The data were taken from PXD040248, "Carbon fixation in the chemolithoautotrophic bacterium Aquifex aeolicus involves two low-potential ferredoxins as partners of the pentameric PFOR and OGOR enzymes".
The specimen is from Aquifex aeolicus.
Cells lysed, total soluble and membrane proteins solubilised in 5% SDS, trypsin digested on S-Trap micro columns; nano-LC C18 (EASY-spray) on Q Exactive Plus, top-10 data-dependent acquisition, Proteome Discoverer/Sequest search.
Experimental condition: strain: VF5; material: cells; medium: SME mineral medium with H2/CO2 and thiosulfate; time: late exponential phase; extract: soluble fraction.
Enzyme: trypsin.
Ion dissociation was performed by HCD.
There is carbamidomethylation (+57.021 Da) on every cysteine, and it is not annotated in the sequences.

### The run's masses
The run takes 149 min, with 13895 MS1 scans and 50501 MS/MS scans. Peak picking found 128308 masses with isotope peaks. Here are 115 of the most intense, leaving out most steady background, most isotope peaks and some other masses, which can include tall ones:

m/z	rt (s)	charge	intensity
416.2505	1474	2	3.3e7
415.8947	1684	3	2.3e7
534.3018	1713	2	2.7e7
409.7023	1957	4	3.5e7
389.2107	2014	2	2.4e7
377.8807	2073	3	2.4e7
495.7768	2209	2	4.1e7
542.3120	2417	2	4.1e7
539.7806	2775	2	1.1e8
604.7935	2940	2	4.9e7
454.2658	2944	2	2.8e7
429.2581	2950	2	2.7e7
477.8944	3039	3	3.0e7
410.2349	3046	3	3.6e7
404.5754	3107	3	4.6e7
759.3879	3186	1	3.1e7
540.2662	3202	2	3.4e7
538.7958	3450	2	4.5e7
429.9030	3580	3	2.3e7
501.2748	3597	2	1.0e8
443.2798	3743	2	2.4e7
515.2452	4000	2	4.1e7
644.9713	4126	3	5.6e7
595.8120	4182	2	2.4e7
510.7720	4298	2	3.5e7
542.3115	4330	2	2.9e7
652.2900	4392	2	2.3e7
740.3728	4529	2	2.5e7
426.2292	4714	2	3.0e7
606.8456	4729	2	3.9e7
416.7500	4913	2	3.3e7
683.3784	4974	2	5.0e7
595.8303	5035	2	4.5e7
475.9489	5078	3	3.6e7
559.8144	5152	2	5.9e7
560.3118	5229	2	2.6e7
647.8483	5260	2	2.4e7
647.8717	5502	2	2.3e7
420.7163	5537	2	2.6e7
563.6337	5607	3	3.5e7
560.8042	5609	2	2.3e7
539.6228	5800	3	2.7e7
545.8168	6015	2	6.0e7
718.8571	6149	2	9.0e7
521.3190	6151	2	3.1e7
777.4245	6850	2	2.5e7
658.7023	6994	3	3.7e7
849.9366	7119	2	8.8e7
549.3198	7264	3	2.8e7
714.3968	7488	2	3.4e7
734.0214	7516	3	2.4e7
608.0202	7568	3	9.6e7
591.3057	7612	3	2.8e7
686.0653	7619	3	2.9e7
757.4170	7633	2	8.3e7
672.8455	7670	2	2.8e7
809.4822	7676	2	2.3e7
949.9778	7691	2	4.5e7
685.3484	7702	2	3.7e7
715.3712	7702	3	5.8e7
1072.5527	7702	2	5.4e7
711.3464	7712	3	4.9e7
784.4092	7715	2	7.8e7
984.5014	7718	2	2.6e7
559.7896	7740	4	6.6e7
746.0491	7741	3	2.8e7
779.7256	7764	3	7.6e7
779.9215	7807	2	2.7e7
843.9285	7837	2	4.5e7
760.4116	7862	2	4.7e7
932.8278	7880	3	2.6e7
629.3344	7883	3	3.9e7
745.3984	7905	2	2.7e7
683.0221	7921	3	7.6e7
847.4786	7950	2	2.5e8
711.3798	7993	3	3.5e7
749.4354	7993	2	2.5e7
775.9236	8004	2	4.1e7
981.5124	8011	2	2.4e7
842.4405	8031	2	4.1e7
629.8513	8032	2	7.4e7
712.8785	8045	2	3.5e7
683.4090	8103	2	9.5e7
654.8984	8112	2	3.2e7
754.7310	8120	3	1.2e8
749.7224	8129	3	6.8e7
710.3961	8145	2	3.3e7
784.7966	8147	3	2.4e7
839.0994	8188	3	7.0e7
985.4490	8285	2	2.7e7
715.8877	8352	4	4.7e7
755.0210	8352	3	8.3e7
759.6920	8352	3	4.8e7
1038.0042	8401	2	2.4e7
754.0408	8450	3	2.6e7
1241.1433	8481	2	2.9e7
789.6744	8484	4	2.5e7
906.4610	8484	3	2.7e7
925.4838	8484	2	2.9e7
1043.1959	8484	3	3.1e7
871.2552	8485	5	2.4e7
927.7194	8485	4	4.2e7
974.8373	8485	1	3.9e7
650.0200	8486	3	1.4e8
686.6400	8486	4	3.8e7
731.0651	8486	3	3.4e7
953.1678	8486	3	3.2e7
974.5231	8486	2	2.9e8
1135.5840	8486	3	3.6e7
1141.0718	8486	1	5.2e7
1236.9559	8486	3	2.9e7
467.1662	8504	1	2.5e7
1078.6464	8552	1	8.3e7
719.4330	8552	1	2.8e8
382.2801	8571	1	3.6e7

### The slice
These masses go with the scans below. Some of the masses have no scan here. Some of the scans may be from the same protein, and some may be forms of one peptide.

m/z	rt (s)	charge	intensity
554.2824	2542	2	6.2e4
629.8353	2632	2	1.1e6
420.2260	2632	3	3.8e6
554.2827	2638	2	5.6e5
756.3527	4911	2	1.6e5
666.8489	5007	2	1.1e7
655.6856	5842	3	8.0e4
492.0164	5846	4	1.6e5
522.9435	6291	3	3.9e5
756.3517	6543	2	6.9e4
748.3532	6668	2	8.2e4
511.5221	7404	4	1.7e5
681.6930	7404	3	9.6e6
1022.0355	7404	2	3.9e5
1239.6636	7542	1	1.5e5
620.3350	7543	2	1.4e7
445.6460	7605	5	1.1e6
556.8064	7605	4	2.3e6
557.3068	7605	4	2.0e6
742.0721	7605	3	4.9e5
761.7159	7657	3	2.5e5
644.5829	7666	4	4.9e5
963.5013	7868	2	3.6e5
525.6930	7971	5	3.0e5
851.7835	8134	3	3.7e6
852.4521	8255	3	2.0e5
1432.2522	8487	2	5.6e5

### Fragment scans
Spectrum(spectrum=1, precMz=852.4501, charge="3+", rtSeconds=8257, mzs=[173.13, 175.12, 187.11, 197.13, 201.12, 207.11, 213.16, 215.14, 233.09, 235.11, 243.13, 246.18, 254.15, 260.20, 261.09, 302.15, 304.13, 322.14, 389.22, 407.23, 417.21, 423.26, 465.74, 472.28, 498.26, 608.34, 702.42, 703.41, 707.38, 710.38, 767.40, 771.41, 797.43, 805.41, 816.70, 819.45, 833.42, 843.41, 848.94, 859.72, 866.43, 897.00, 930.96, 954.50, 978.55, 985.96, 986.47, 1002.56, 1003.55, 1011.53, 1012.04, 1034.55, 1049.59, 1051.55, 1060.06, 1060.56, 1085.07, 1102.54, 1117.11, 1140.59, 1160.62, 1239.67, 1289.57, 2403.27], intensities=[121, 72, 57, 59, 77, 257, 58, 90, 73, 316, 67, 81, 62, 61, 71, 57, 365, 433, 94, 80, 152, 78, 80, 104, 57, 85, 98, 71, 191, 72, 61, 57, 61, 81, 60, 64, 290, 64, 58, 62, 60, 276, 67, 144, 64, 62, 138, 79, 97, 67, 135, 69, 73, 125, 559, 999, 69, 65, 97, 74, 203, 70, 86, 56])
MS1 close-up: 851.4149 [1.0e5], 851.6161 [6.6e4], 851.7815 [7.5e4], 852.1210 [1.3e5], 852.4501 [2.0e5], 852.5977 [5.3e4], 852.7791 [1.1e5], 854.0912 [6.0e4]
Peak assignments:
m/z 260.20: y2 +IK
m/z 423.26: y3 +Y
m/z 608.34: y5 +AN
m/z 897.00: y16++
m/z 1011.53: y18++ +ND
m/z 1060.06: y19++ +P
m/z 797.43: y22+++ +ASL
m/z 235.11: b2 +YA
m/z 322.14: b3 +S
m/z 1051.55: y19-NH3++
m/z 304.13: b3-H2O
m/z 417.21: b4-H2O
m/z 207.11: a2
m/z 1012.04: y18++ isotope
m/z 1060.56: y19++ isotope
Peptide call: YASLPNDGVGLAREEFIIANYIK at M+2 (45%); else YASLPN[+0.9840]DGVGLAREEFIIANYIK at M+1 (40%)
The 1 Da shift has two readings: isotope or deamidation.
Source protein: Phosphoenolpyruvate synthase (ppsA, O67899)

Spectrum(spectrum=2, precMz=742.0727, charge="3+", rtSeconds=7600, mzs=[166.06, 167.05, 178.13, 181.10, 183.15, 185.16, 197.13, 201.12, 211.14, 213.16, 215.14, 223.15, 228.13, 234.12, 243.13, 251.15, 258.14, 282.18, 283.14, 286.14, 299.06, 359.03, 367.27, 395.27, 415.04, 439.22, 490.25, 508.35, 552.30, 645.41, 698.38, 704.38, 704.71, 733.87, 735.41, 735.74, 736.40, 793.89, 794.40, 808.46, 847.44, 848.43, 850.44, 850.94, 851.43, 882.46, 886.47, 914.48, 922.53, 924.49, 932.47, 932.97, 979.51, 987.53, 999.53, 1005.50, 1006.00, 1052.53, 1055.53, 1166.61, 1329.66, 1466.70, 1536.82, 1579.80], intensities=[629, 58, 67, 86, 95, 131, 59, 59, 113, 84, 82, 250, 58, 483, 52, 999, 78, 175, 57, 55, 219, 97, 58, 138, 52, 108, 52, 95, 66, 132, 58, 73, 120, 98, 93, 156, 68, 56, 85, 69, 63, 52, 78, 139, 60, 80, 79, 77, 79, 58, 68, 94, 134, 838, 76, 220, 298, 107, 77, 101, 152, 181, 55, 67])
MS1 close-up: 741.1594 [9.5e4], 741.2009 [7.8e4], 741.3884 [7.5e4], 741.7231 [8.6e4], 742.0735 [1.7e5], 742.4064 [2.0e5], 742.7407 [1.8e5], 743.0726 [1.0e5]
Peak assignments:
m/z 439.22: y3 +YEK
m/z 552.30: y4 +L
m/z 922.53: y7 +LKE
m/z 1166.61: y9 +ED
m/z 1329.66: y10 +Y
m/z 1466.70: y11 +H
m/z 733.87: y11++
m/z 1579.80: y12 +L
m/z 882.46: y14++ +AL
m/z 987.53: y16++ +PL
m/z 704.38: y17+++ +H
m/z 251.15: b2 +IH
m/z 645.41: b6
m/z 258.14: y2-H2O
m/z 223.15: a2
m/z 736.40: p-NH3+++
m/z 282.18: internal PLA
m/z 395.27: internal PLAL
m/z 508.35: internal PLALL
m/z 704.71: y17+++ isotope
Peptide call: IHPLALLHYEDLKELYEK (99%)
Source protein: Phosphoenolpyruvate synthase (ppsA, O67899)

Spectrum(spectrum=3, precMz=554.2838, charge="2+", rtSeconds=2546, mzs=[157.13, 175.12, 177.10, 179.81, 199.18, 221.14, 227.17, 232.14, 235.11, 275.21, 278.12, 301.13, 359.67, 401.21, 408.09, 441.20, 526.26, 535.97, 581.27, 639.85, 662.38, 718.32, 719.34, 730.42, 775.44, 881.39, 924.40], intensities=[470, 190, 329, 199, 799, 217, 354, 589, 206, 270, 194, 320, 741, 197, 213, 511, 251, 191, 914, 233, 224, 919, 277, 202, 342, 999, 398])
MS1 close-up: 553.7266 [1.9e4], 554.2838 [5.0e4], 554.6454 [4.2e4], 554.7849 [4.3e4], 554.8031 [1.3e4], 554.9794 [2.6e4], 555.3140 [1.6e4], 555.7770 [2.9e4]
Peak assignments:
m/z 175.12: y1 +R
m/z 232.14: y2 +G
m/z 581.27: y5 +YAN[+0.9840]
m/z 718.32: y6 +H
m/z 359.67: y6++
m/z 881.39: y7 +Y
m/z 441.20: y7++
m/z 227.17: b2 +LI
m/z 199.18: a2
m/z 235.11: internal YA
m/z 301.13: internal YH
Peptide call: LIYHYAN[+0.9840]GR (98%)
Source protein: Phosphoenolpyruvate synthase (ppsA, O67899)

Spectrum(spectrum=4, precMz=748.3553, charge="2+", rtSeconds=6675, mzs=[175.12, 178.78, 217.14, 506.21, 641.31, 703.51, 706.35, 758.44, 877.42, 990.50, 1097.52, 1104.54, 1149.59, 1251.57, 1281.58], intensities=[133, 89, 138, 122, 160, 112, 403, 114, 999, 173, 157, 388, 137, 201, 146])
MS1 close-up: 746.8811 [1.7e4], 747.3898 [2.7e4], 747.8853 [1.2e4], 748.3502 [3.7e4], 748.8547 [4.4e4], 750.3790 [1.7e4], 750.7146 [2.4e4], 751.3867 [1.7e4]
Peak assignments:
m/z 175.12: y1 +R
m/z 706.35: y6
m/z 877.42: y8 +GN
m/z 990.50: y9 +I
m/z 1104.54: y10 +N
m/z 1251.57: y11 +M[+15.9949]
m/z 506.21: b4
m/z 217.14: a2
Peptide call: IMM[+15.9949]NIGNPESAFR (95%)
Source protein: Phosphoenolpyruvate synthase (ppsA, O67899)

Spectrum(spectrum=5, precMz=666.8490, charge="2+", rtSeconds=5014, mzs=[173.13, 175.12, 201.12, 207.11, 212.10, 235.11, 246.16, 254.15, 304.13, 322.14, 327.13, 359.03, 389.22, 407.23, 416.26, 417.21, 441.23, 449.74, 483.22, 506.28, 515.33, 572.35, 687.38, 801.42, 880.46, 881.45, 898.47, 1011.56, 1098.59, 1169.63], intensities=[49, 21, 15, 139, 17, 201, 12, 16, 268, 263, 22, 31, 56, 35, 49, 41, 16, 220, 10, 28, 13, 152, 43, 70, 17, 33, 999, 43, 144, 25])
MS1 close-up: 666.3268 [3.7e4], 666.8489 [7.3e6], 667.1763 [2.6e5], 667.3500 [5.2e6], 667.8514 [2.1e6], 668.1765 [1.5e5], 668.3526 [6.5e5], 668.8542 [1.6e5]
Peak assignments:
m/z 175.12: y1 +R
m/z 246.16: y2 +A
m/z 416.26: y4 +GL
m/z 515.33: y5 +V
m/z 572.35: y6 +G
m/z 687.38: y7 +D
m/z 801.42: y8 +N
m/z 898.47: y9 +P
m/z 449.74: y9++
m/z 1011.56: y10 +L
m/z 506.28: y10++
m/z 1098.59: y11 +S
m/z 1169.63: y12 +A
m/z 235.11: b2 +YA
m/z 322.14: b3 +S
m/z 880.46: y9-H2O
m/z 881.45: y9-NH3
m/z 441.23: y9-NH3++
m/z 304.13: b3-H2O
m/z 417.21: b4-H2O
m/z 207.11: a2
m/z 173.13: internal SL-CO
m/z 201.12: internal SL
m/z 212.10: internal PN
m/z 327.13: internal PND
m/z 483.22: internal PNDGV
Peptide call: YASLPNDGVGLAR (99%)
Source protein: Phosphoenolpyruvate synthase (ppsA, O67899)

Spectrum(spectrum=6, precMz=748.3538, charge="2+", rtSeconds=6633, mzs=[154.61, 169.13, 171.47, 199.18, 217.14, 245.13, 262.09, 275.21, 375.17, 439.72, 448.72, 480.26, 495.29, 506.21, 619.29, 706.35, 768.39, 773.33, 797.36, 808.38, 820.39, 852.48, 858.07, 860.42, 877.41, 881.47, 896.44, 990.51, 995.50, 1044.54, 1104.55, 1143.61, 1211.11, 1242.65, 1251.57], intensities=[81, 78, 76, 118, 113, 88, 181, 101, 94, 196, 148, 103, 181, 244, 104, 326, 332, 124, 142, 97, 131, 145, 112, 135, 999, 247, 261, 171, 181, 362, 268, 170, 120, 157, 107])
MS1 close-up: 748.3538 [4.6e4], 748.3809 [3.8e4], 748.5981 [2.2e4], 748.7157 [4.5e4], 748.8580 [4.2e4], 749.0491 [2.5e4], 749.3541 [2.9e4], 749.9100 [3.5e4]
Same precursor as scan 4. Shared peaks include scan 4's b4, y6, y8, y9, y10 and y11.
Peak assignments:
m/z 480.26: y4
m/z 706.35: y6 +PE
m/z 820.39: y7 +N
m/z 877.41: y8 +G
m/z 990.51: y9 +I
m/z 1104.55: y10 +N
m/z 1251.57: y11 +M[+15.9949]
m/z 245.13: b2 +IM
m/z 506.21: b4 +M[+15.9949]N
m/z 619.29: b5 +I
m/z 773.33: b7-NH3
m/z 217.14: a2
m/z 262.09: internal M[+15.9949]N
m/z 375.17: internal M[+15.9949]NI
Peptide call: IMM[+15.9949]NIGNPESAFR (99%)
Source protein: Phosphoenolpyruvate synthase (ppsA, O67899)

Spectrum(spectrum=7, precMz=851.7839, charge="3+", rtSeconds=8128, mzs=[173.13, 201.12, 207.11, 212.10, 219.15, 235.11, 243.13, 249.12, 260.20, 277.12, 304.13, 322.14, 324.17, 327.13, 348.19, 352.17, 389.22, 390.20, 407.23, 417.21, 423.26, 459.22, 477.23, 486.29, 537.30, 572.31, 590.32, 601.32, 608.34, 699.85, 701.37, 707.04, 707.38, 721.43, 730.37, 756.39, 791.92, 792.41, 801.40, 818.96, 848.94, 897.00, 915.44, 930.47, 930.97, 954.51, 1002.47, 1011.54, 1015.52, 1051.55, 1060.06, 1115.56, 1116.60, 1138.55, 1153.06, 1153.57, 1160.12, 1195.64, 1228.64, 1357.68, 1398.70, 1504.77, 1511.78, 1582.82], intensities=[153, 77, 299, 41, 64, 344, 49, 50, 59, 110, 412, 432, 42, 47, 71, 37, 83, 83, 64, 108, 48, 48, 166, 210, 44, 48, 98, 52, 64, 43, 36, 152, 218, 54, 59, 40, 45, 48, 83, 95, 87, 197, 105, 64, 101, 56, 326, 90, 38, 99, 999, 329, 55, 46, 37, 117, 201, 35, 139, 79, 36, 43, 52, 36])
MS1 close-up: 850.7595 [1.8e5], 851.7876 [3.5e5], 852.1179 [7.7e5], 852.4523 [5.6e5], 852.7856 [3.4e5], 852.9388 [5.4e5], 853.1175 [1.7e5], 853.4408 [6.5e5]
Against scan 5, this peptide measures about 1220.65 Da heavier. Recurring here: that scan's b2 and b3. Shifted by that mass, divided by the ion's charge: that scan's y9++ to 1060.06 (y19++ here), y10++ to 1116.60 (y20++ here).
Peak assignments:
m/z 260.20: y2 +IK
m/z 423.26: y3 +Y
m/z 537.30: y4 +N
m/z 608.34: y5 +A
m/z 721.43: y6 +I
m/z 818.96: y14++
m/z 897.00: y16++ +GV
m/z 954.51: y17++ +D
m/z 1011.54: y18++ +N
m/z 1060.06: y19++ +P
m/z 1116.60: y20++ +L
m/z 1160.12: y21++ +S
m/z 1195.64: y22++ +A
m/z 235.11: b2 +YA
m/z 322.14: b3 +S
m/z 1051.55: y19-NH3++
m/z 304.13: b3-H2O
m/z 417.21: b4-H2O
m/z 207.11: a2
m/z 173.13: internal SL-CO
m/z 201.12: internal SL
m/z 212.10: internal PN
m/z 249.12: internal EF-CO
m/z 277.12: internal EF
m/z 327.13: internal PND
m/z 390.20: internal EFI
Peptide call: YASLPNDGVGLAREEFIIANYIK (99%)
Source protein: Phosphoenolpyruvate synthase (ppsA, O67899)

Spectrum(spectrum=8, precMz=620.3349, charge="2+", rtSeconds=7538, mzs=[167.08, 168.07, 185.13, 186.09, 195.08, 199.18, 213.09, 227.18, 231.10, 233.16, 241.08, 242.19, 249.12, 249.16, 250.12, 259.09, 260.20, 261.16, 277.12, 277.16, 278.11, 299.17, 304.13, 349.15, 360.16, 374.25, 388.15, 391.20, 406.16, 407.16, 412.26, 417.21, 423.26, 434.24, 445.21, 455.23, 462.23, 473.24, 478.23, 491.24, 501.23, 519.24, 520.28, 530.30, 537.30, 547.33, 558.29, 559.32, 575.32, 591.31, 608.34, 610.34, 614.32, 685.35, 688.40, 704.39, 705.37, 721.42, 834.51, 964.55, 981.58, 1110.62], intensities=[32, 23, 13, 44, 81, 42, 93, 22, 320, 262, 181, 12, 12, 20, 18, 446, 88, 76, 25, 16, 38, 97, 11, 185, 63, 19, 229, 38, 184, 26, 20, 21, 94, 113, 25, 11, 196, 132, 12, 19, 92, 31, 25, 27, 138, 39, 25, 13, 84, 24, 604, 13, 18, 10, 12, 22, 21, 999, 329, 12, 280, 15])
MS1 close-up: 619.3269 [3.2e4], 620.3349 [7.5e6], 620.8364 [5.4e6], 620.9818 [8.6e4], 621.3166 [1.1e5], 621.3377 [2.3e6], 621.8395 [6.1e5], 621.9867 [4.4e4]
Compared with scan 7, this peptide measures about 1313.67 Da lighter. Recurring here: that scan's y2, y3, y4, y5 and y6.
Peak assignments:
m/z 260.20: y2 +IK
m/z 423.26: y3 +Y
m/z 537.30: y4 +N
m/z 608.34: y5 +A
m/z 721.42: y6 +I
m/z 834.51: y7 +I
m/z 981.58: y8 +F
m/z 1110.62: y9 +E
m/z 259.09: b2 +EE
m/z 406.16: b3 +F
m/z 519.24: b4 +I
m/z 242.19: y2-H2O
m/z 520.28: y4-NH3
m/z 591.31: y5-NH3
m/z 704.39: y6-NH3
m/z 964.55: y8-NH3
m/z 241.08: b2-H2O
m/z 388.15: b3-H2O
m/z 501.23: b4-H2O
m/z 614.32: b5-H2O
m/z 685.35: b6-H2O
m/z 231.10: a2
m/z 185.13: internal IA
m/z 186.09: internal AN
m/z 199.18: internal II-CO
m/z 227.18: internal II
m/z 233.16: internal FI-CO
m/z 249.12: internal EF-CO
m/z 249.16: internal YI-CO
m/z 250.12: internal NY-CO
m/z 261.16: internal FI
m/z 277.12: internal EF
m/z 277.16: internal YI
m/z 278.11: internal NY
m/z 299.17: internal IAN
m/z 349.15: internal ANY
m/z 374.25: internal FII
m/z 391.20: internal NYI
m/z 412.26: internal IIAN
m/z 462.23: internal IANY
Peptide call: EEFIIANYIK (99%)
Source protein: Phosphoenolpyruvate synthase (ppsA, O67899)

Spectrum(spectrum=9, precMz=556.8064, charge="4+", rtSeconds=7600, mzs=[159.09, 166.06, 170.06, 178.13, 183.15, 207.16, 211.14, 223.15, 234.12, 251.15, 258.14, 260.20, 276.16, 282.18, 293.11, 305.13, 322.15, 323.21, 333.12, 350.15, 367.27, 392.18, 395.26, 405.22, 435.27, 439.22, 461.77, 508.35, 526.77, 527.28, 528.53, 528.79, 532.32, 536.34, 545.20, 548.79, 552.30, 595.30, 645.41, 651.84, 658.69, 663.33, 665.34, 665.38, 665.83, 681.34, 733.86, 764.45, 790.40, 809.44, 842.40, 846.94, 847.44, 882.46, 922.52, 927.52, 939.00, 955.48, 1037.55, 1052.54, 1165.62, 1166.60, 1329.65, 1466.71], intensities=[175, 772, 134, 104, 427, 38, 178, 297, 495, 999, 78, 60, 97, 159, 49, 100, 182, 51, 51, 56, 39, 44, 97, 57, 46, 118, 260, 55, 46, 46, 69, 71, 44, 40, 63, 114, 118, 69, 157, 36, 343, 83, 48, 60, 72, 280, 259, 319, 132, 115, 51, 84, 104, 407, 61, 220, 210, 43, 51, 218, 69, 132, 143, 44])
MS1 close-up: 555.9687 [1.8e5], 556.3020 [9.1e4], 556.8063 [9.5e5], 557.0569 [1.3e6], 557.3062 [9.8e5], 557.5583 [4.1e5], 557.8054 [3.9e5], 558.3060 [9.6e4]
The same neutral mass as scan 2, in a different charge state and at about the same time. Shared peaks include scan 2's y3, y4, y7, y9, y10, y11, y11++ and y14++.
Peak assignments:
m/z 276.16: y2 +EK
m/z 439.22: y3 +Y
m/z 552.30: y4 +L
m/z 681.34: y5 +E
m/z 809.44: y6 +K
m/z 405.22: y6++
m/z 922.52: y7 +L
m/z 461.77: y7++
m/z 1037.55: y8 +D
m/z 1166.60: y9 +E
m/z 1329.65: y10 +Y
m/z 1466.71: y11 +H
m/z 733.86: y11++
m/z 790.40: y12++ +L
m/z 527.28: y12+++
m/z 846.94: y13++ +L
m/z 882.46: y14++ +A
m/z 939.00: y15++ +L
m/z 658.69: y16+++ +P
m/z 528.53: y17++++ +H
m/z 251.15: b2 +IH
m/z 532.32: b5 +PLA
m/z 645.41: b6 +L
m/z 323.21: b6++
m/z 651.84: b11++
m/z 258.14: y2-H2O
m/z 663.33: y5-H2O
m/z 223.15: a2
m/z 183.15: internal PL-CO
m/z 211.14: internal PL
m/z 282.18: internal PLA
m/z 293.11: internal YE
m/z 395.26: internal PLAL
m/z 435.27: internal ALLH
m/z 508.35: internal PLALL
m/z 545.20: internal HYED
m/z 528.79: y17++++ isotope
m/z 847.44: y13++ isotope
Peptide call: IHPLALLHYEDLKELYEK (99%)
Source protein: Phosphoenolpyruvate synthase (ppsA, O67899)
Likely also present: WYVEYILK (2+), giving y2 260.20, b2 350.15, y4 536.34, y5 665.38, y6 764.45, y7 927.52

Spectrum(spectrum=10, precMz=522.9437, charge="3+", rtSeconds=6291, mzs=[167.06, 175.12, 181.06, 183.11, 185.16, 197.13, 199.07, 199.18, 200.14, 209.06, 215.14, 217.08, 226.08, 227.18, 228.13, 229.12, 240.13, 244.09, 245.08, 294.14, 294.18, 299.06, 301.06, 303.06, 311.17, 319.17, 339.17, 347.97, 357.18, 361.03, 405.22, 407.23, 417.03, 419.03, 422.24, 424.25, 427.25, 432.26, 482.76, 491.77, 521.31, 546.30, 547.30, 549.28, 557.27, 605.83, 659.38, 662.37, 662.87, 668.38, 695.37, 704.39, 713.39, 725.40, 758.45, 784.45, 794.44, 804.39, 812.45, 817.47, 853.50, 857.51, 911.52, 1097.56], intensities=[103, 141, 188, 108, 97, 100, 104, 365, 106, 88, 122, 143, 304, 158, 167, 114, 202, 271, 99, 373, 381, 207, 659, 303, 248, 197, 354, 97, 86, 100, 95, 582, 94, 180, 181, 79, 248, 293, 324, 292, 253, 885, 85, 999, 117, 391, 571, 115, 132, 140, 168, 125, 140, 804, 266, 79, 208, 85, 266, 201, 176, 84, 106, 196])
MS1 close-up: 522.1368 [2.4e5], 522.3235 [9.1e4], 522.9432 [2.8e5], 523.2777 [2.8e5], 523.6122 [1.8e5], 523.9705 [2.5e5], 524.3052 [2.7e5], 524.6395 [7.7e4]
Peak assignments:
m/z 294.18: y2 +FK
m/z 422.24: y3 +Q
m/z 521.31: y4 +V
m/z 668.38: y5 +F
m/z 725.40: y6 +G
m/z 853.50: y7 +K
m/z 427.25: y7++
m/z 491.77: y8++ +E
m/z 1097.56: y9 +D
m/z 549.28: y9++
m/z 605.83: y10++ +I
m/z 662.37: y11++ +L
m/z 244.09: b2 +EN
m/z 357.18: b3 +L
m/z 405.22: y3-NH3
m/z 482.76: y8-H2O++
m/z 226.08: b2-H2O
m/z 339.17: b3-H2O
m/z 662.87: y11++ isotope
Peptide call: ENLIDEKGFVQFK (99%)
Source protein: Phosphoenolpyruvate synthase (ppsA, O67899)

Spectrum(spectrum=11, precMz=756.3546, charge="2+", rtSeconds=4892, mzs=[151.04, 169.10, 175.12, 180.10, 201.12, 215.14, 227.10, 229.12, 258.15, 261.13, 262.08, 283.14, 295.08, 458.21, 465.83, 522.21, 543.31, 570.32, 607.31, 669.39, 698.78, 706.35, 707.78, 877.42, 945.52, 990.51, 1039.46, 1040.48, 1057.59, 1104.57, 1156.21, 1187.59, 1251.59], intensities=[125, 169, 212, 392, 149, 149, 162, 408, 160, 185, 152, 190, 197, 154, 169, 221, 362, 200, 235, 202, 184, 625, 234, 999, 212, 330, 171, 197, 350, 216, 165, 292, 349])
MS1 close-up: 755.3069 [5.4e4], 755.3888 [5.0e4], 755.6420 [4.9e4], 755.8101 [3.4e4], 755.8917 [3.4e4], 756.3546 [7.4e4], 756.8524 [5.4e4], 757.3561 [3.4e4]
Relative to scan 4, the neutral mass is about 16.00 Da heavier. The peaks in common include that scan's y1, y6, y8, y9 and y11. Shifted by that mass: that scan's b4 to 522.21.
Peak assignments:
m/z 175.12: y1 +R
m/z 706.35: y6
m/z 877.42: y8 +GN
m/z 990.51: y9 +I
m/z 1251.59: y11 +M[+15.9949]N
m/z 261.13: b2 +IM[+15.9949]
m/z 522.21: b4 +M[+15.9949]N
Peptide call: IM[+15.9949]M[+15.9949]NIGNPESAFR (90%)
Source protein: Phosphoenolpyruvate synthase (ppsA, O67899)
Likely also present: AKDVGVVEPANYNSSTQTVISGEKPAVEK (4+), giving y5 543.31, b6 570.32, b7 669.39, y10 1057.59

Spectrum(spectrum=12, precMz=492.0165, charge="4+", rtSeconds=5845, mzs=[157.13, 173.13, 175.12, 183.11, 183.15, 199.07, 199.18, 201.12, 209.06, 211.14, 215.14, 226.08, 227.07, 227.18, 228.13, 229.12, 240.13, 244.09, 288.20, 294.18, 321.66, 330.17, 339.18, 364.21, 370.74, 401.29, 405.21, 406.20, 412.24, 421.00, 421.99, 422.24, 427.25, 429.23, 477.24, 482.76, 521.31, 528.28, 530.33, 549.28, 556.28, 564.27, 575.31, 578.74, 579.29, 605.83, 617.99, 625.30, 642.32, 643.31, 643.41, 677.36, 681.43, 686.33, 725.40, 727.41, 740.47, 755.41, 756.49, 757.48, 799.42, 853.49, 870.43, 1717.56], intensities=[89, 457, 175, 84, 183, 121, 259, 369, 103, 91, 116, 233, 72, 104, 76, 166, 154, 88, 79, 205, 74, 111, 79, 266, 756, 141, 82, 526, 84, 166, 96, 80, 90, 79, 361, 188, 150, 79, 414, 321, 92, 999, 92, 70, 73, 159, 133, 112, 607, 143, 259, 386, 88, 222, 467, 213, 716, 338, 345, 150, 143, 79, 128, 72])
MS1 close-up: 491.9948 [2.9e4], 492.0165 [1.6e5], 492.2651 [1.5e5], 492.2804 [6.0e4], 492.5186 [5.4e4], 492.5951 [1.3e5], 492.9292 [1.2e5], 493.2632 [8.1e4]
Relative to scan 10, the neutral mass is about 398.23 Da heavier. Shared peaks include that scan's y2, y3, y4, y6, y7, y7++, y9++ and y10++. Moved by the same mass: scan 10's b2 to 642.32 (b5 here), b3 to 755.41 (b6 here).
Peak assignments:
m/z 294.18: y2 +FK
m/z 422.24: y3 +Q
m/z 521.31: y4 +V
m/z 725.40: y6 +GF
m/z 853.49: y7 +K
m/z 427.25: y7++
m/z 549.28: y9++ +DE
m/z 605.83: y10++ +I
m/z 617.99: y15+++
m/z 528.28: b4
m/z 642.32: b5 +N
m/z 321.66: b5++
m/z 755.41: b6 +L
m/z 405.21: y3-NH3
m/z 482.76: y8-H2O++
m/z 215.14: a2
m/z 727.41: a6
Peptide call: LERENLIDEKGFVQFK (99%)
Source protein: Phosphoenolpyruvate synthase (ppsA, O67899)
Likely also present: TVEVAEGILSAGSSR (3+), giving y1 175.12, b2 201.12, b3 330.17, y4 406.20, b4 429.23, y5 477.24, y6 564.27, y7 677.36, b7 686.33, b8 799.42

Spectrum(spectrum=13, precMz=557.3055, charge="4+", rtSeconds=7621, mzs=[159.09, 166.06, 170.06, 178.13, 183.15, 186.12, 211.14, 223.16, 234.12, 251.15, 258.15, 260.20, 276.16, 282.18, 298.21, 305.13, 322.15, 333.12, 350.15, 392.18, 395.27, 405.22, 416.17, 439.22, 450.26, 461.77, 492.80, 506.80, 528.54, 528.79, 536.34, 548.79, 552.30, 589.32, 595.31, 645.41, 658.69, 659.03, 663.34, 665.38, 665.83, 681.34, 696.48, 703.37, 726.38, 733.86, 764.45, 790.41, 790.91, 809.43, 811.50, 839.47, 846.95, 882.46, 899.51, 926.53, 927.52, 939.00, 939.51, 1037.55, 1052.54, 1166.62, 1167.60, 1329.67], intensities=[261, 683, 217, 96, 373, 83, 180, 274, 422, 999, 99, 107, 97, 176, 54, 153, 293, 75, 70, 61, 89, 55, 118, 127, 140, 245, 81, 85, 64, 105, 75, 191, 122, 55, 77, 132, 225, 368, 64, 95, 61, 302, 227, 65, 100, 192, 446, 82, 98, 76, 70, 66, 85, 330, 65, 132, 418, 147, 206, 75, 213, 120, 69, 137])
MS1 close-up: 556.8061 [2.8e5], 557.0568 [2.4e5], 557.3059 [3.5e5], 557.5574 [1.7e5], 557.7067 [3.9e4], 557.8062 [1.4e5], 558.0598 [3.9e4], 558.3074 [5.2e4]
Peak assignments:
m/z 276.16: y2 +EK
m/z 439.22: y3 +Y
m/z 552.30: y4 +L
m/z 681.34: y5 +E
m/z 809.43: y6 +K
m/z 405.22: y6++
m/z 461.77: y7++ +L
m/z 1037.55: y8 +D
m/z 733.86: y11++ +HYE
m/z 790.41: y12++ +L
m/z 846.95: y13++ +L
m/z 882.46: y14++ +A
m/z 939.00: y15++ +L
m/z 658.69: y16+++ +P
m/z 528.54: y17++++ +H
m/z 251.15: b2 +IH
m/z 645.41: b6
m/z 258.15: y2-H2O
m/z 663.34: y5-H2O
m/z 223.16: a2
m/z 282.18: internal PLA
m/z 298.21: internal LAL
m/z 395.27: internal PLAL
m/z 528.79: y17++++ isotope
m/z 659.03: y16+++ isotope
m/z 790.91: y12++ isotope
m/z 939.51: y15++ isotope
Peptide call: IHPLALLHYEDLKELYEK at M+2 (99%)
Source protein: Phosphoenolpyruvate synthase (ppsA, O67899)

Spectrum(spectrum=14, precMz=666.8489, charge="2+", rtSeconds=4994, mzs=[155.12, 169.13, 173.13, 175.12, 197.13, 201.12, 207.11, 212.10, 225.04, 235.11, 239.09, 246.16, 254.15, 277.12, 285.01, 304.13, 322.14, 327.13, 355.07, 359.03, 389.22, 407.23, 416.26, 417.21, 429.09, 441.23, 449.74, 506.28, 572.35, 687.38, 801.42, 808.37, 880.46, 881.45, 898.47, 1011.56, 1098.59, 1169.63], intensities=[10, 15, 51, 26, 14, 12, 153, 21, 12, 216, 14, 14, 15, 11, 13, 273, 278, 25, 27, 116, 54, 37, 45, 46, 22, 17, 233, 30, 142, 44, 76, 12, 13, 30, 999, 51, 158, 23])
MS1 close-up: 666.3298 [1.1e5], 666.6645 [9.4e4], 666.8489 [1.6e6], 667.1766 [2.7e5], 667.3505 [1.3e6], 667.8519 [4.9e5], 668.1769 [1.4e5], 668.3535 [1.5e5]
The same precursor as scan 5 and at about the same time. Recurring here: that scan's y7, y8, y9, y9++, y10, y10++, y11 and y12.
Peak assignments:
m/z 175.12: y1 +R
m/z 246.16: y2 +A
m/z 416.26: y4 +GL
m/z 572.35: y6 +GV
m/z 687.38: y7 +D
m/z 801.42: y8 +N
m/z 898.47: y9 +P
m/z 449.74: y9++
m/z 1011.56: y10 +L
m/z 506.28: y10++
m/z 1098.59: y11 +S
m/z 1169.63: y12 +A
m/z 235.11: b2 +YA
m/z 322.14: b3 +S
m/z 880.46: y9-H2O
m/z 881.45: y9-NH3
m/z 441.23: y9-NH3++
m/z 304.13: b3-H2O
m/z 417.21: b4-H2O
m/z 207.11: a2
m/z 173.13: internal SL-CO
m/z 201.12: internal SL
m/z 212.10: internal PN
m/z 327.13: internal PND
Peptide call: YASLPNDGVGLAR (99%)
Source protein: Phosphoenolpyruvate synthase (ppsA, O67899)

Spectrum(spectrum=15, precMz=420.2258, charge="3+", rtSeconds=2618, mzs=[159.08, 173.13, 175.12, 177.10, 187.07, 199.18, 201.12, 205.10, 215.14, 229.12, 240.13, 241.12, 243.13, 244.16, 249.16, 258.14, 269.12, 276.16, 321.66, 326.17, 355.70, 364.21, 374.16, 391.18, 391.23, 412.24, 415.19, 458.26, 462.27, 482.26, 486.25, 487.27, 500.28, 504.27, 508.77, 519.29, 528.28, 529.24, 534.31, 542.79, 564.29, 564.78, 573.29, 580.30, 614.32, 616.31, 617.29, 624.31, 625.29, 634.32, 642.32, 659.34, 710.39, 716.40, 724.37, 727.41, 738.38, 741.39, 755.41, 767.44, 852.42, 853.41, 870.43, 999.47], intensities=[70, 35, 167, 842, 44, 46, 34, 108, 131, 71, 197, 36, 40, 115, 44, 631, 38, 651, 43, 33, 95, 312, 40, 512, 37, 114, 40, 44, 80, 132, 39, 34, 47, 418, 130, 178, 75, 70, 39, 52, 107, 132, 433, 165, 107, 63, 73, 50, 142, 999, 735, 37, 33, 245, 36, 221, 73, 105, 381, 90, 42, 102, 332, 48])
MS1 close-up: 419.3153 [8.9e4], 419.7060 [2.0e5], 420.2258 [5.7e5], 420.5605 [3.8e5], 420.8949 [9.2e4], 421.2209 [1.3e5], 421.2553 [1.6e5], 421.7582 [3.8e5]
Compared with scan 12, this peptide measures about 706.38 Da lighter. Shared peaks include scan 12's b4, b5, b5++ and b6.
Peak assignments:
m/z 276.16: y2 +EK
m/z 391.18: y3 +D
m/z 504.27: y4 +I
m/z 508.77: y8++
m/z 573.29: y9++ +E
m/z 243.13: b2 +LE
m/z 528.28: b4 +RE
m/z 642.32: b5 +N
m/z 321.66: b5++
m/z 755.41: b6 +L
m/z 258.14: y2-H2O
m/z 374.16: y3-NH3
m/z 486.25: y4-H2O
m/z 564.29: y9-H2O++
m/z 564.78: y9-NH3++
m/z 624.31: b5-H2O
m/z 625.29: b5-NH3
m/z 738.38: b6-NH3
m/z 215.14: a2
m/z 614.32: a5
m/z 727.41: a6
m/z 201.12: internal ID-CO
m/z 229.12: internal ID
m/z 415.19: internal ERE
m/z 529.24: internal EREN
Peptide call: LERENLIDEK (99%)
Source protein: Phosphoenolpyruvate synthase (ppsA, O67899)

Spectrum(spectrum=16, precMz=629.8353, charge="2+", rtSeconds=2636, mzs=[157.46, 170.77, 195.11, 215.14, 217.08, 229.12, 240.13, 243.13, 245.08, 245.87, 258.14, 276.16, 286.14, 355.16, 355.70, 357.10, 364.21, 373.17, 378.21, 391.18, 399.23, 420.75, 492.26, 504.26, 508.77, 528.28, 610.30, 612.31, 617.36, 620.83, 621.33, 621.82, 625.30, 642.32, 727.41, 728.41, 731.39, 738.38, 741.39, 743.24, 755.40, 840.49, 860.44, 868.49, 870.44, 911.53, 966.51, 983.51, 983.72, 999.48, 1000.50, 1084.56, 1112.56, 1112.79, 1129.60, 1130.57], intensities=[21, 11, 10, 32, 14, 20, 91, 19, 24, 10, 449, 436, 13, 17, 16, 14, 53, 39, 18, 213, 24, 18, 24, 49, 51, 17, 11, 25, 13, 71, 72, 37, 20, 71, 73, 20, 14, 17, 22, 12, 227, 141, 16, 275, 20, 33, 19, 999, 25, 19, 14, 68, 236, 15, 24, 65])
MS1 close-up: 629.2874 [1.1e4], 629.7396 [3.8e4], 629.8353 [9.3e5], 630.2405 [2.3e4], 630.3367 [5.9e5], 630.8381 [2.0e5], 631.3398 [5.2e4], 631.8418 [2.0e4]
The same neutral mass as scan 15, at another charge and at about the same time. Recurring here: that scan's b2, b4, b5, b6, y2, y3, y4 and y8++.
Peak assignments:
m/z 276.16: y2 +EK
m/z 391.18: y3 +D
m/z 504.26: y4 +I
m/z 617.36: y5 +L
m/z 731.39: y6 +N
m/z 860.44: y7 +E
m/z 508.77: y8++ +R
m/z 243.13: b2 +LE
m/z 399.23: b3 +R
m/z 528.28: b4 +E
m/z 642.32: b5 +N
m/z 755.40: b6 +L
m/z 378.21: b6++
m/z 868.49: b7 +I
m/z 983.51: b8 +D
m/z 492.26: b8++
m/z 1112.56: b9 +E
m/z 258.14: y2-H2O
m/z 373.17: y3-H2O
m/z 625.30: b5-NH3
m/z 738.38: b6-NH3
m/z 215.14: a2
m/z 727.41: a6
m/z 840.49: a7
m/z 1084.56: a9
m/z 620.83: p-H2O++
m/z 621.33: p-NH3++
m/z 217.08: internal DE-CO
m/z 229.12: internal ID
m/z 245.08: internal DE
Peptide call: LERENLIDEK (99%)
Source protein: Phosphoenolpyruvate synthase (ppsA, O67899)

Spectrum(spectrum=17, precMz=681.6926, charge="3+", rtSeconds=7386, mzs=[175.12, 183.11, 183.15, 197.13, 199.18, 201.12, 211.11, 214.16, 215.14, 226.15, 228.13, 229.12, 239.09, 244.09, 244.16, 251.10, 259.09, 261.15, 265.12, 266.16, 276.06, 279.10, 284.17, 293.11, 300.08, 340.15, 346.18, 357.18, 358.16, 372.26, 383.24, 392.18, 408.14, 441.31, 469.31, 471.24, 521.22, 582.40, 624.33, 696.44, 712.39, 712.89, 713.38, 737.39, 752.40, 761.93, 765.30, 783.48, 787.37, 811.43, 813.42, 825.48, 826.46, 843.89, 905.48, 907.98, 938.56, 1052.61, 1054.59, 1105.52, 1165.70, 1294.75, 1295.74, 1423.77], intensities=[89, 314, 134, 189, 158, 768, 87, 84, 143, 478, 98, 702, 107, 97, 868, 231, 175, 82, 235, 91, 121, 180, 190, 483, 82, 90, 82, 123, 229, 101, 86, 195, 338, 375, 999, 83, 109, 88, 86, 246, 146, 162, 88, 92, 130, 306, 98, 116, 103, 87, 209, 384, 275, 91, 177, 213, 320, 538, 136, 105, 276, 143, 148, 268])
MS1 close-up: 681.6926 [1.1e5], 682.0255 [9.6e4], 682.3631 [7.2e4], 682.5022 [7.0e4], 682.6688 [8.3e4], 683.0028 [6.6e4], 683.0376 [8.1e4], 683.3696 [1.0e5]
Peak assignments:
m/z 244.16: y2 +PK
m/z 372.26: y3 +K
m/z 469.31: y4 +P
m/z 582.40: y5 +I
m/z 696.44: y6 +N
m/z 825.48: y7 +E
m/z 938.56: y8 +L
m/z 1052.61: y9 +N
m/z 1165.70: y10 +I
m/z 1294.75: y11 +E
m/z 1423.77: y12 +E
m/z 712.39: y12++
m/z 761.93: y13++ +V
m/z 826.46: y14++ +E
m/z 907.98: y15++ +Y
m/z 229.12: b2 +ID
m/z 392.18: b3 +Y
m/z 521.22: b4 +E
m/z 1105.52: b9
m/z 226.15: y2-H2O
m/z 211.11: b2-H2O
m/z 201.12: a2
m/z 228.13: internal IN
m/z 244.09: internal EN
m/z 251.10: internal DY-CO
m/z 259.09: internal EE
m/z 265.12: internal YE-CO
m/z 279.10: internal DY
m/z 293.11: internal YE
m/z 340.15: internal EVE-H2O
m/z 357.18: internal EIN
m/z 358.16: internal EVE
m/z 408.14: internal DYE
m/z 712.89: y12++ isotope
Peptide call: IDYEVEEINLENIPKPK (99%)
Source protein: Phosphoenolpyruvate synthase (ppsA, O67899)

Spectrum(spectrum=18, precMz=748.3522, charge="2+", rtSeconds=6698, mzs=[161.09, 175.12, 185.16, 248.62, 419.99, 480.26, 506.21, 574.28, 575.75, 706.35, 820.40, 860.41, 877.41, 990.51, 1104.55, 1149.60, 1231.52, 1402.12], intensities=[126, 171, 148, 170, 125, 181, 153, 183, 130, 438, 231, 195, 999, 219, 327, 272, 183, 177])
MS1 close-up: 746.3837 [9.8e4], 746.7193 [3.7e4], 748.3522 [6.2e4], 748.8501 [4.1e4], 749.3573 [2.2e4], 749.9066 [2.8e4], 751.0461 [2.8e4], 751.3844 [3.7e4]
Same precursor as scan 6. The peaks in common include that scan's b4, y4, y6, y7, y8, y9 and y10.
Peak assignments:
m/z 175.12: y1 +R
m/z 480.26: y4 +SAF
m/z 706.35: y6 +PE
m/z 820.40: y7 +N
m/z 877.41: y8 +G
m/z 990.51: y9 +I
m/z 1104.55: y10 +N
m/z 506.21: b4
Peptide call: IMM[+15.9949]NIGNPESAFR (80%); else IM[+15.9949]MNIGNPESAFR (20%)
The site of the modification is ambiguous.
Source protein: Phosphoenolpyruvate synthase (ppsA, O67899)

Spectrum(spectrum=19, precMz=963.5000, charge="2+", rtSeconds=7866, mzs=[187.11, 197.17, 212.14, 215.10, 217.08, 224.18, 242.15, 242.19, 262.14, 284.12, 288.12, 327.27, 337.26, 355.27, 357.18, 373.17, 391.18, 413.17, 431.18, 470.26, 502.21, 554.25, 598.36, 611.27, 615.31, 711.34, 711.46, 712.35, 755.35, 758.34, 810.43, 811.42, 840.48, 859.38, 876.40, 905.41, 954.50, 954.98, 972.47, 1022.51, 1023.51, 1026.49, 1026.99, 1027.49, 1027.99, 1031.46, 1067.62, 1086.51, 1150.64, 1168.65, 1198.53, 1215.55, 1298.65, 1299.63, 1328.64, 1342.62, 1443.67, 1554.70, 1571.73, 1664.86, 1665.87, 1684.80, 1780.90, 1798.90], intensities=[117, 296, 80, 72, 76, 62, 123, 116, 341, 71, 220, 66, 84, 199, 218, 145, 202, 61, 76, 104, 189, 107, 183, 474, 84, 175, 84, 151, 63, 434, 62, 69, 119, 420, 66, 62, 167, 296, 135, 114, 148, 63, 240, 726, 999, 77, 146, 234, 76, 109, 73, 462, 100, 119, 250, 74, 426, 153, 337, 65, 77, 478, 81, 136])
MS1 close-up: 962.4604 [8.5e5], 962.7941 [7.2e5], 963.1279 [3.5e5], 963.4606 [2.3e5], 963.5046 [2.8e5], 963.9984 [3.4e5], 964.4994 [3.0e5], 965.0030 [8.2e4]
Peak assignments:
m/z 262.14: y2 +DK
m/z 391.18: y3 +E
m/z 554.25: y4 +Y
m/z 611.27: y5 +G
m/z 758.34: y6 +F
m/z 859.38: y7 +T
m/z 972.47: y8 +L
m/z 1086.51: y9 +N
m/z 1215.55: y10 +E
m/z 1328.64: y11 +I
m/z 1443.67: y12 +D
m/z 1571.73: y13 +Q
m/z 1684.80: y14 +L
m/z 242.19: b2 +KI
m/z 355.27: b3 +L
m/z 598.36: b5 +QD
m/z 840.48: b7 +IE
m/z 1168.65: b10 +NLT
m/z 1664.86: b14
m/z 373.17: y3-H2O
m/z 1198.53: y10-NH3
m/z 1554.70: y13-NH3
m/z 224.18: b2-H2O
m/z 337.26: b3-H2O
m/z 1150.64: b10-H2O
m/z 327.27: a3
m/z 954.50: p-H2O++
m/z 954.98: p-NH3++
m/z 242.15: internal LQ
m/z 357.18: internal LQD
m/z 470.26: internal ILQD
m/z 1665.87: b14 isotope
Peptide call: KILQDIENLTFGYEDK (99%)
Source protein: Phosphoenolpyruvate synthase (ppsA, O67899)

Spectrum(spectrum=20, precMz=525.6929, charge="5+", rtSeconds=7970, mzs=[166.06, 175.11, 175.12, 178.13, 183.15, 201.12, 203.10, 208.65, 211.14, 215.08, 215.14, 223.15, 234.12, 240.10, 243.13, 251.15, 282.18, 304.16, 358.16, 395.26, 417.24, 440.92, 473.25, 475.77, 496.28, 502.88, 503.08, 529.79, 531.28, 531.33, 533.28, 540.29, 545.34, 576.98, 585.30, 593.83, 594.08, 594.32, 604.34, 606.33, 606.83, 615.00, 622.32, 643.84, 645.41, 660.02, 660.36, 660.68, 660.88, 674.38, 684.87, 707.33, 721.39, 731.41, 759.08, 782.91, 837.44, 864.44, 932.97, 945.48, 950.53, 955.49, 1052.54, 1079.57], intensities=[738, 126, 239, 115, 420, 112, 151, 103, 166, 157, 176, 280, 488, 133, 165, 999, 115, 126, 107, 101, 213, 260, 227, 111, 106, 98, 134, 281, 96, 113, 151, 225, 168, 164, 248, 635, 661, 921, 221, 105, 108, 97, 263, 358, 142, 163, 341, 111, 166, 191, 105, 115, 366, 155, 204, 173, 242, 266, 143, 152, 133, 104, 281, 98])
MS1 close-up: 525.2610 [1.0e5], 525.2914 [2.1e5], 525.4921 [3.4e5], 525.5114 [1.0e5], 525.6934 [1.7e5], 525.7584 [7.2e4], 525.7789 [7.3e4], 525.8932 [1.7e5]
Peak assignments:
m/z 175.12: y1 +R
m/z 304.16: y2 +E
m/z 417.24: y3 +L
m/z 545.34: y4 +K
m/z 674.38: y5 +E
m/z 837.44: y6 +Y
m/z 950.53: y7 +L
m/z 475.77: y7++
m/z 1079.57: y8 +E
m/z 540.29: y8++
m/z 604.34: y9++ +K
m/z 660.88: y10++ +L
m/z 440.92: y10+++
m/z 782.91: y12++ +ED
m/z 864.44: y13++ +Y
m/z 932.97: y14++ +H
m/z 622.32: y14+++
m/z 660.02: y15+++ +L
m/z 721.39: y17+++ +AL
m/z 759.08: y18+++ +L
m/z 251.15: b2 +IH
m/z 645.41: b6
m/z 531.28: y8-H2O++
m/z 223.15: a2
m/z 282.18: internal PLA
m/z 358.16: internal EDL
m/z 395.26: internal PLAL
Peptide call: IHPLALLHYEDLKELYEKLER at M+2 (99%)
Source protein: Phosphoenolpyruvate synthase (ppsA, O67899)

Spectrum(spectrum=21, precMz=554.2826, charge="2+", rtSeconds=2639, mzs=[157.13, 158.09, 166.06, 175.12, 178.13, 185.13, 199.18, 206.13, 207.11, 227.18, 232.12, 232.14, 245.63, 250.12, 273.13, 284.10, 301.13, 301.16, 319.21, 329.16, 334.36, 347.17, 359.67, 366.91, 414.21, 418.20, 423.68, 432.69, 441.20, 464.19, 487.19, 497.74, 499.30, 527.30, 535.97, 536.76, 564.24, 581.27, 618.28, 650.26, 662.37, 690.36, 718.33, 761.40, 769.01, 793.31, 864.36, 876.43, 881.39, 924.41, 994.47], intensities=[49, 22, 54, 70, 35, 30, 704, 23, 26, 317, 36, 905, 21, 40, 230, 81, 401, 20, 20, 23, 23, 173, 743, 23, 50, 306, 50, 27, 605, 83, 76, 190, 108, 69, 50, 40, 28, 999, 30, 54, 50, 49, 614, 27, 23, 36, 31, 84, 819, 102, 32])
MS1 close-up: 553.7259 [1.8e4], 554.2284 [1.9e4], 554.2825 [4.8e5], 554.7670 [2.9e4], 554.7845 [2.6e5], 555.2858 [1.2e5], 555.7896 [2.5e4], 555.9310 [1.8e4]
The same precursor as scan 3, but 2 min later. Recurring here: scan 3's b2, y1, y2, y5, y6, y6++, y7 and y7++.
Peak assignments:
m/z 175.12: y1 +R
m/z 232.14: y2 +G
m/z 347.17: y3 +N[+0.9840]
m/z 418.20: y4 +A
m/z 581.27: y5 +Y
m/z 718.33: y6 +H
m/z 359.67: y6++
m/z 881.39: y7 +Y
m/z 441.20: y7++
m/z 994.47: y8 +I
m/z 497.74: y8++
m/z 227.18: b2 +LI
m/z 527.30: b4 +YH
m/z 690.36: b5 +Y
m/z 761.40: b6 +A
m/z 876.43: b7 +N[+0.9840]
m/z 158.09: y1-NH3
m/z 329.16: y3-H2O
m/z 564.24: y5-NH3
m/z 864.36: y7-NH3
m/z 199.18: a2
m/z 499.30: a4
m/z 273.13: internal YH-CO
m/z 301.13: internal YH
m/z 414.21: internal IYH
m/z 464.19: internal YHY
m/z 487.19: internal HYAN[+0.9840]
Peptide call: LIYHYAN[+0.9840]GR (99%)
Source protein: Phosphoenolpyruvate synthase (ppsA, O67899)

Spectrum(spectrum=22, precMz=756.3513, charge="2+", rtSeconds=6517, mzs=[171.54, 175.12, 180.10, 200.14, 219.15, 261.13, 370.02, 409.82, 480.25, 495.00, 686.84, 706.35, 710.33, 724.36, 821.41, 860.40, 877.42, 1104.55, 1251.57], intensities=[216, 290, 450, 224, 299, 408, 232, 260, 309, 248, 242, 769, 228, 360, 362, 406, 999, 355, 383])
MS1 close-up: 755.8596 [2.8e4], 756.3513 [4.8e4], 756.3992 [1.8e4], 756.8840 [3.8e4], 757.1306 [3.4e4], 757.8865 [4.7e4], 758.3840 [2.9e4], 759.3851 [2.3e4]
Same precursor as scan 11, but 27 min later. Shared peaks include that scan's b2, y1, y6, y8 and y11.
Peak assignments:
m/z 175.12: y1 +R
m/z 480.25: y4 +SAF
m/z 706.35: y6 +PE
m/z 877.42: y8 +GN
m/z 1104.55: y10 +NI
m/z 1251.57: y11 +M[+15.9949]
m/z 261.13: b2 +IM[+15.9949]
m/z 860.40: y8-NH3
Peptide call: IM[+15.9949]M[+15.9949]NIGNPESAFR (99%)
Source protein: Phosphoenolpyruvate synthase (ppsA, O67899)

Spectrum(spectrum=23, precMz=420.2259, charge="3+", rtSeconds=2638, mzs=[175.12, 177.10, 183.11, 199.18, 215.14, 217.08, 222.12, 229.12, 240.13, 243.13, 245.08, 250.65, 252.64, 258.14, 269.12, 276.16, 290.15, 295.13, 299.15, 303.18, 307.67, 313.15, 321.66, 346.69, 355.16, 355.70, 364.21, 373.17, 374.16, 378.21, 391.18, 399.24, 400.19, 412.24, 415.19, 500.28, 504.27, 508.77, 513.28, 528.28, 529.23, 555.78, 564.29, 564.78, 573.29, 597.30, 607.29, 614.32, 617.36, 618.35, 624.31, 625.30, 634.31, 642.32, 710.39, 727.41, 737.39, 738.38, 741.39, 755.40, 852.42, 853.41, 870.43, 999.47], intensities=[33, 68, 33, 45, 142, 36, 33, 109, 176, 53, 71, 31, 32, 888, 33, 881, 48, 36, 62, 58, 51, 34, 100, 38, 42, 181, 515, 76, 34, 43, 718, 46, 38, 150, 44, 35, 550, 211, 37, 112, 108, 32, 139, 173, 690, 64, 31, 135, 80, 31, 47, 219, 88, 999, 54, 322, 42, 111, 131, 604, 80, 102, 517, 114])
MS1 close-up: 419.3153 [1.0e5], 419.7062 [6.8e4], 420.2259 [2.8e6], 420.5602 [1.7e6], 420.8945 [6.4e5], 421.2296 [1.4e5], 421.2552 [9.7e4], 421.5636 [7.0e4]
Same neutral mass as scan 16, at another charge and at about the same time. Shared peaks include scan 16's b5, b6, b6++, y2, y3, y4, y5 and y8++.
Peak assignments:
m/z 276.16: y2 +EK
m/z 391.18: y3 +D
m/z 504.27: y4 +I
m/z 252.64: y4++
m/z 617.36: y5 +L
m/z 508.77: y8++ +REN
m/z 573.29: y9++ +E
m/z 243.13: b2 +LE
m/z 399.24: b3 +R
m/z 528.28: b4 +E
m/z 642.32: b5 +N
m/z 321.66: b5++
m/z 755.40: b6 +L
m/z 378.21: b6++
m/z 258.14: y2-H2O
m/z 373.17: y3-H2O
m/z 374.16: y3-NH3
m/z 564.29: y9-H2O++
m/z 564.78: y9-NH3++
m/z 624.31: b5-H2O
m/z 625.30: b5-NH3
m/z 313.15: b5-NH3++
m/z 737.39: b6-H2O
m/z 738.38: b6-NH3
m/z 215.14: a2
m/z 500.28: a4
m/z 614.32: a5
m/z 727.41: a6
m/z 217.08: internal DE-CO
m/z 229.12: internal ID
m/z 245.08: internal DE
m/z 400.19: internal REN
m/z 415.19: internal ERE
m/z 513.28: internal RENL
Peptide call: LERENLIDEK (99%)
Source protein: Phosphoenolpyruvate synthase (ppsA, O67899)

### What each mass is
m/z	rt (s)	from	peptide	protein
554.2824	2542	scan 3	LIYHYAN[+0.9840]GR	ppsA
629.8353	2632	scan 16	LERENLIDEK	ppsA
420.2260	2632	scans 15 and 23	LERENLIDEK	ppsA
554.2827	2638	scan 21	LIYHYAN[+0.9840]GR	ppsA
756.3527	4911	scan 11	IM[+15.9949]M[+15.9949]NIGNPESAFR	ppsA
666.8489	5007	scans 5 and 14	YASLPNDGVGLAR	ppsA
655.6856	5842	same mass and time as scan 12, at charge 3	LERENLIDEKGFVQFK	ppsA
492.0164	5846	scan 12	LERENLIDEKGFVQFK	ppsA
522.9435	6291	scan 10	ENLIDEKGFVQFK	ppsA
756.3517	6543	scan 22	IM[+15.9949]M[+15.9949]NIGNPESAFR	ppsA
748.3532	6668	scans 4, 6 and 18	IMM[+15.9949]NIGNPESAFR	ppsA
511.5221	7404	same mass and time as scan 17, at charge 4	IDYEVEEINLENIPKPK	ppsA
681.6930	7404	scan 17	IDYEVEEINLENIPKPK	ppsA
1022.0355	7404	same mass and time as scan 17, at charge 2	IDYEVEEINLENIPKPK	ppsA
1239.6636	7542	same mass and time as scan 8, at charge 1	EEFIIANYIK	ppsA
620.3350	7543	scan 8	EEFIIANYIK	ppsA
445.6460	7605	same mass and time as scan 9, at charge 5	IHPLALLHYEDLKELYEK	ppsA
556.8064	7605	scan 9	IHPLALLHYEDLKELYEK	ppsA
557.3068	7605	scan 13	IHPLALLHYEDLKELYEK at M+2	ppsA
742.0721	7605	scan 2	IHPLALLHYEDLKELYEK	ppsA
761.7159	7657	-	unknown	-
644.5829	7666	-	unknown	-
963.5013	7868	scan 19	KILQDIENLTFGYEDK	ppsA
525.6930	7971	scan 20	IHPLALLHYEDLKELYEKLER at M+2	ppsA
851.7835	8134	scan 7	YASLPNDGVGLAREEFIIANYIK	ppsA
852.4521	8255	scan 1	YASLPNDGVGLAREEFIIANYIK at M+2 (uncertain)	ppsA
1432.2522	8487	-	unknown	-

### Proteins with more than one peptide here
- Scans 1, 2, 3, 4, 5, 6, 7, 8, 9, 10, 11, 12, 13, 14, 15, 16, 17, 18, 19, 20, 21, 22 and 23: 12 peptides of Phosphoenolpyruvate synthase (ppsA, O67899). These scans cover residues 479-495, 498-576 and 594-609 of its 856 residues.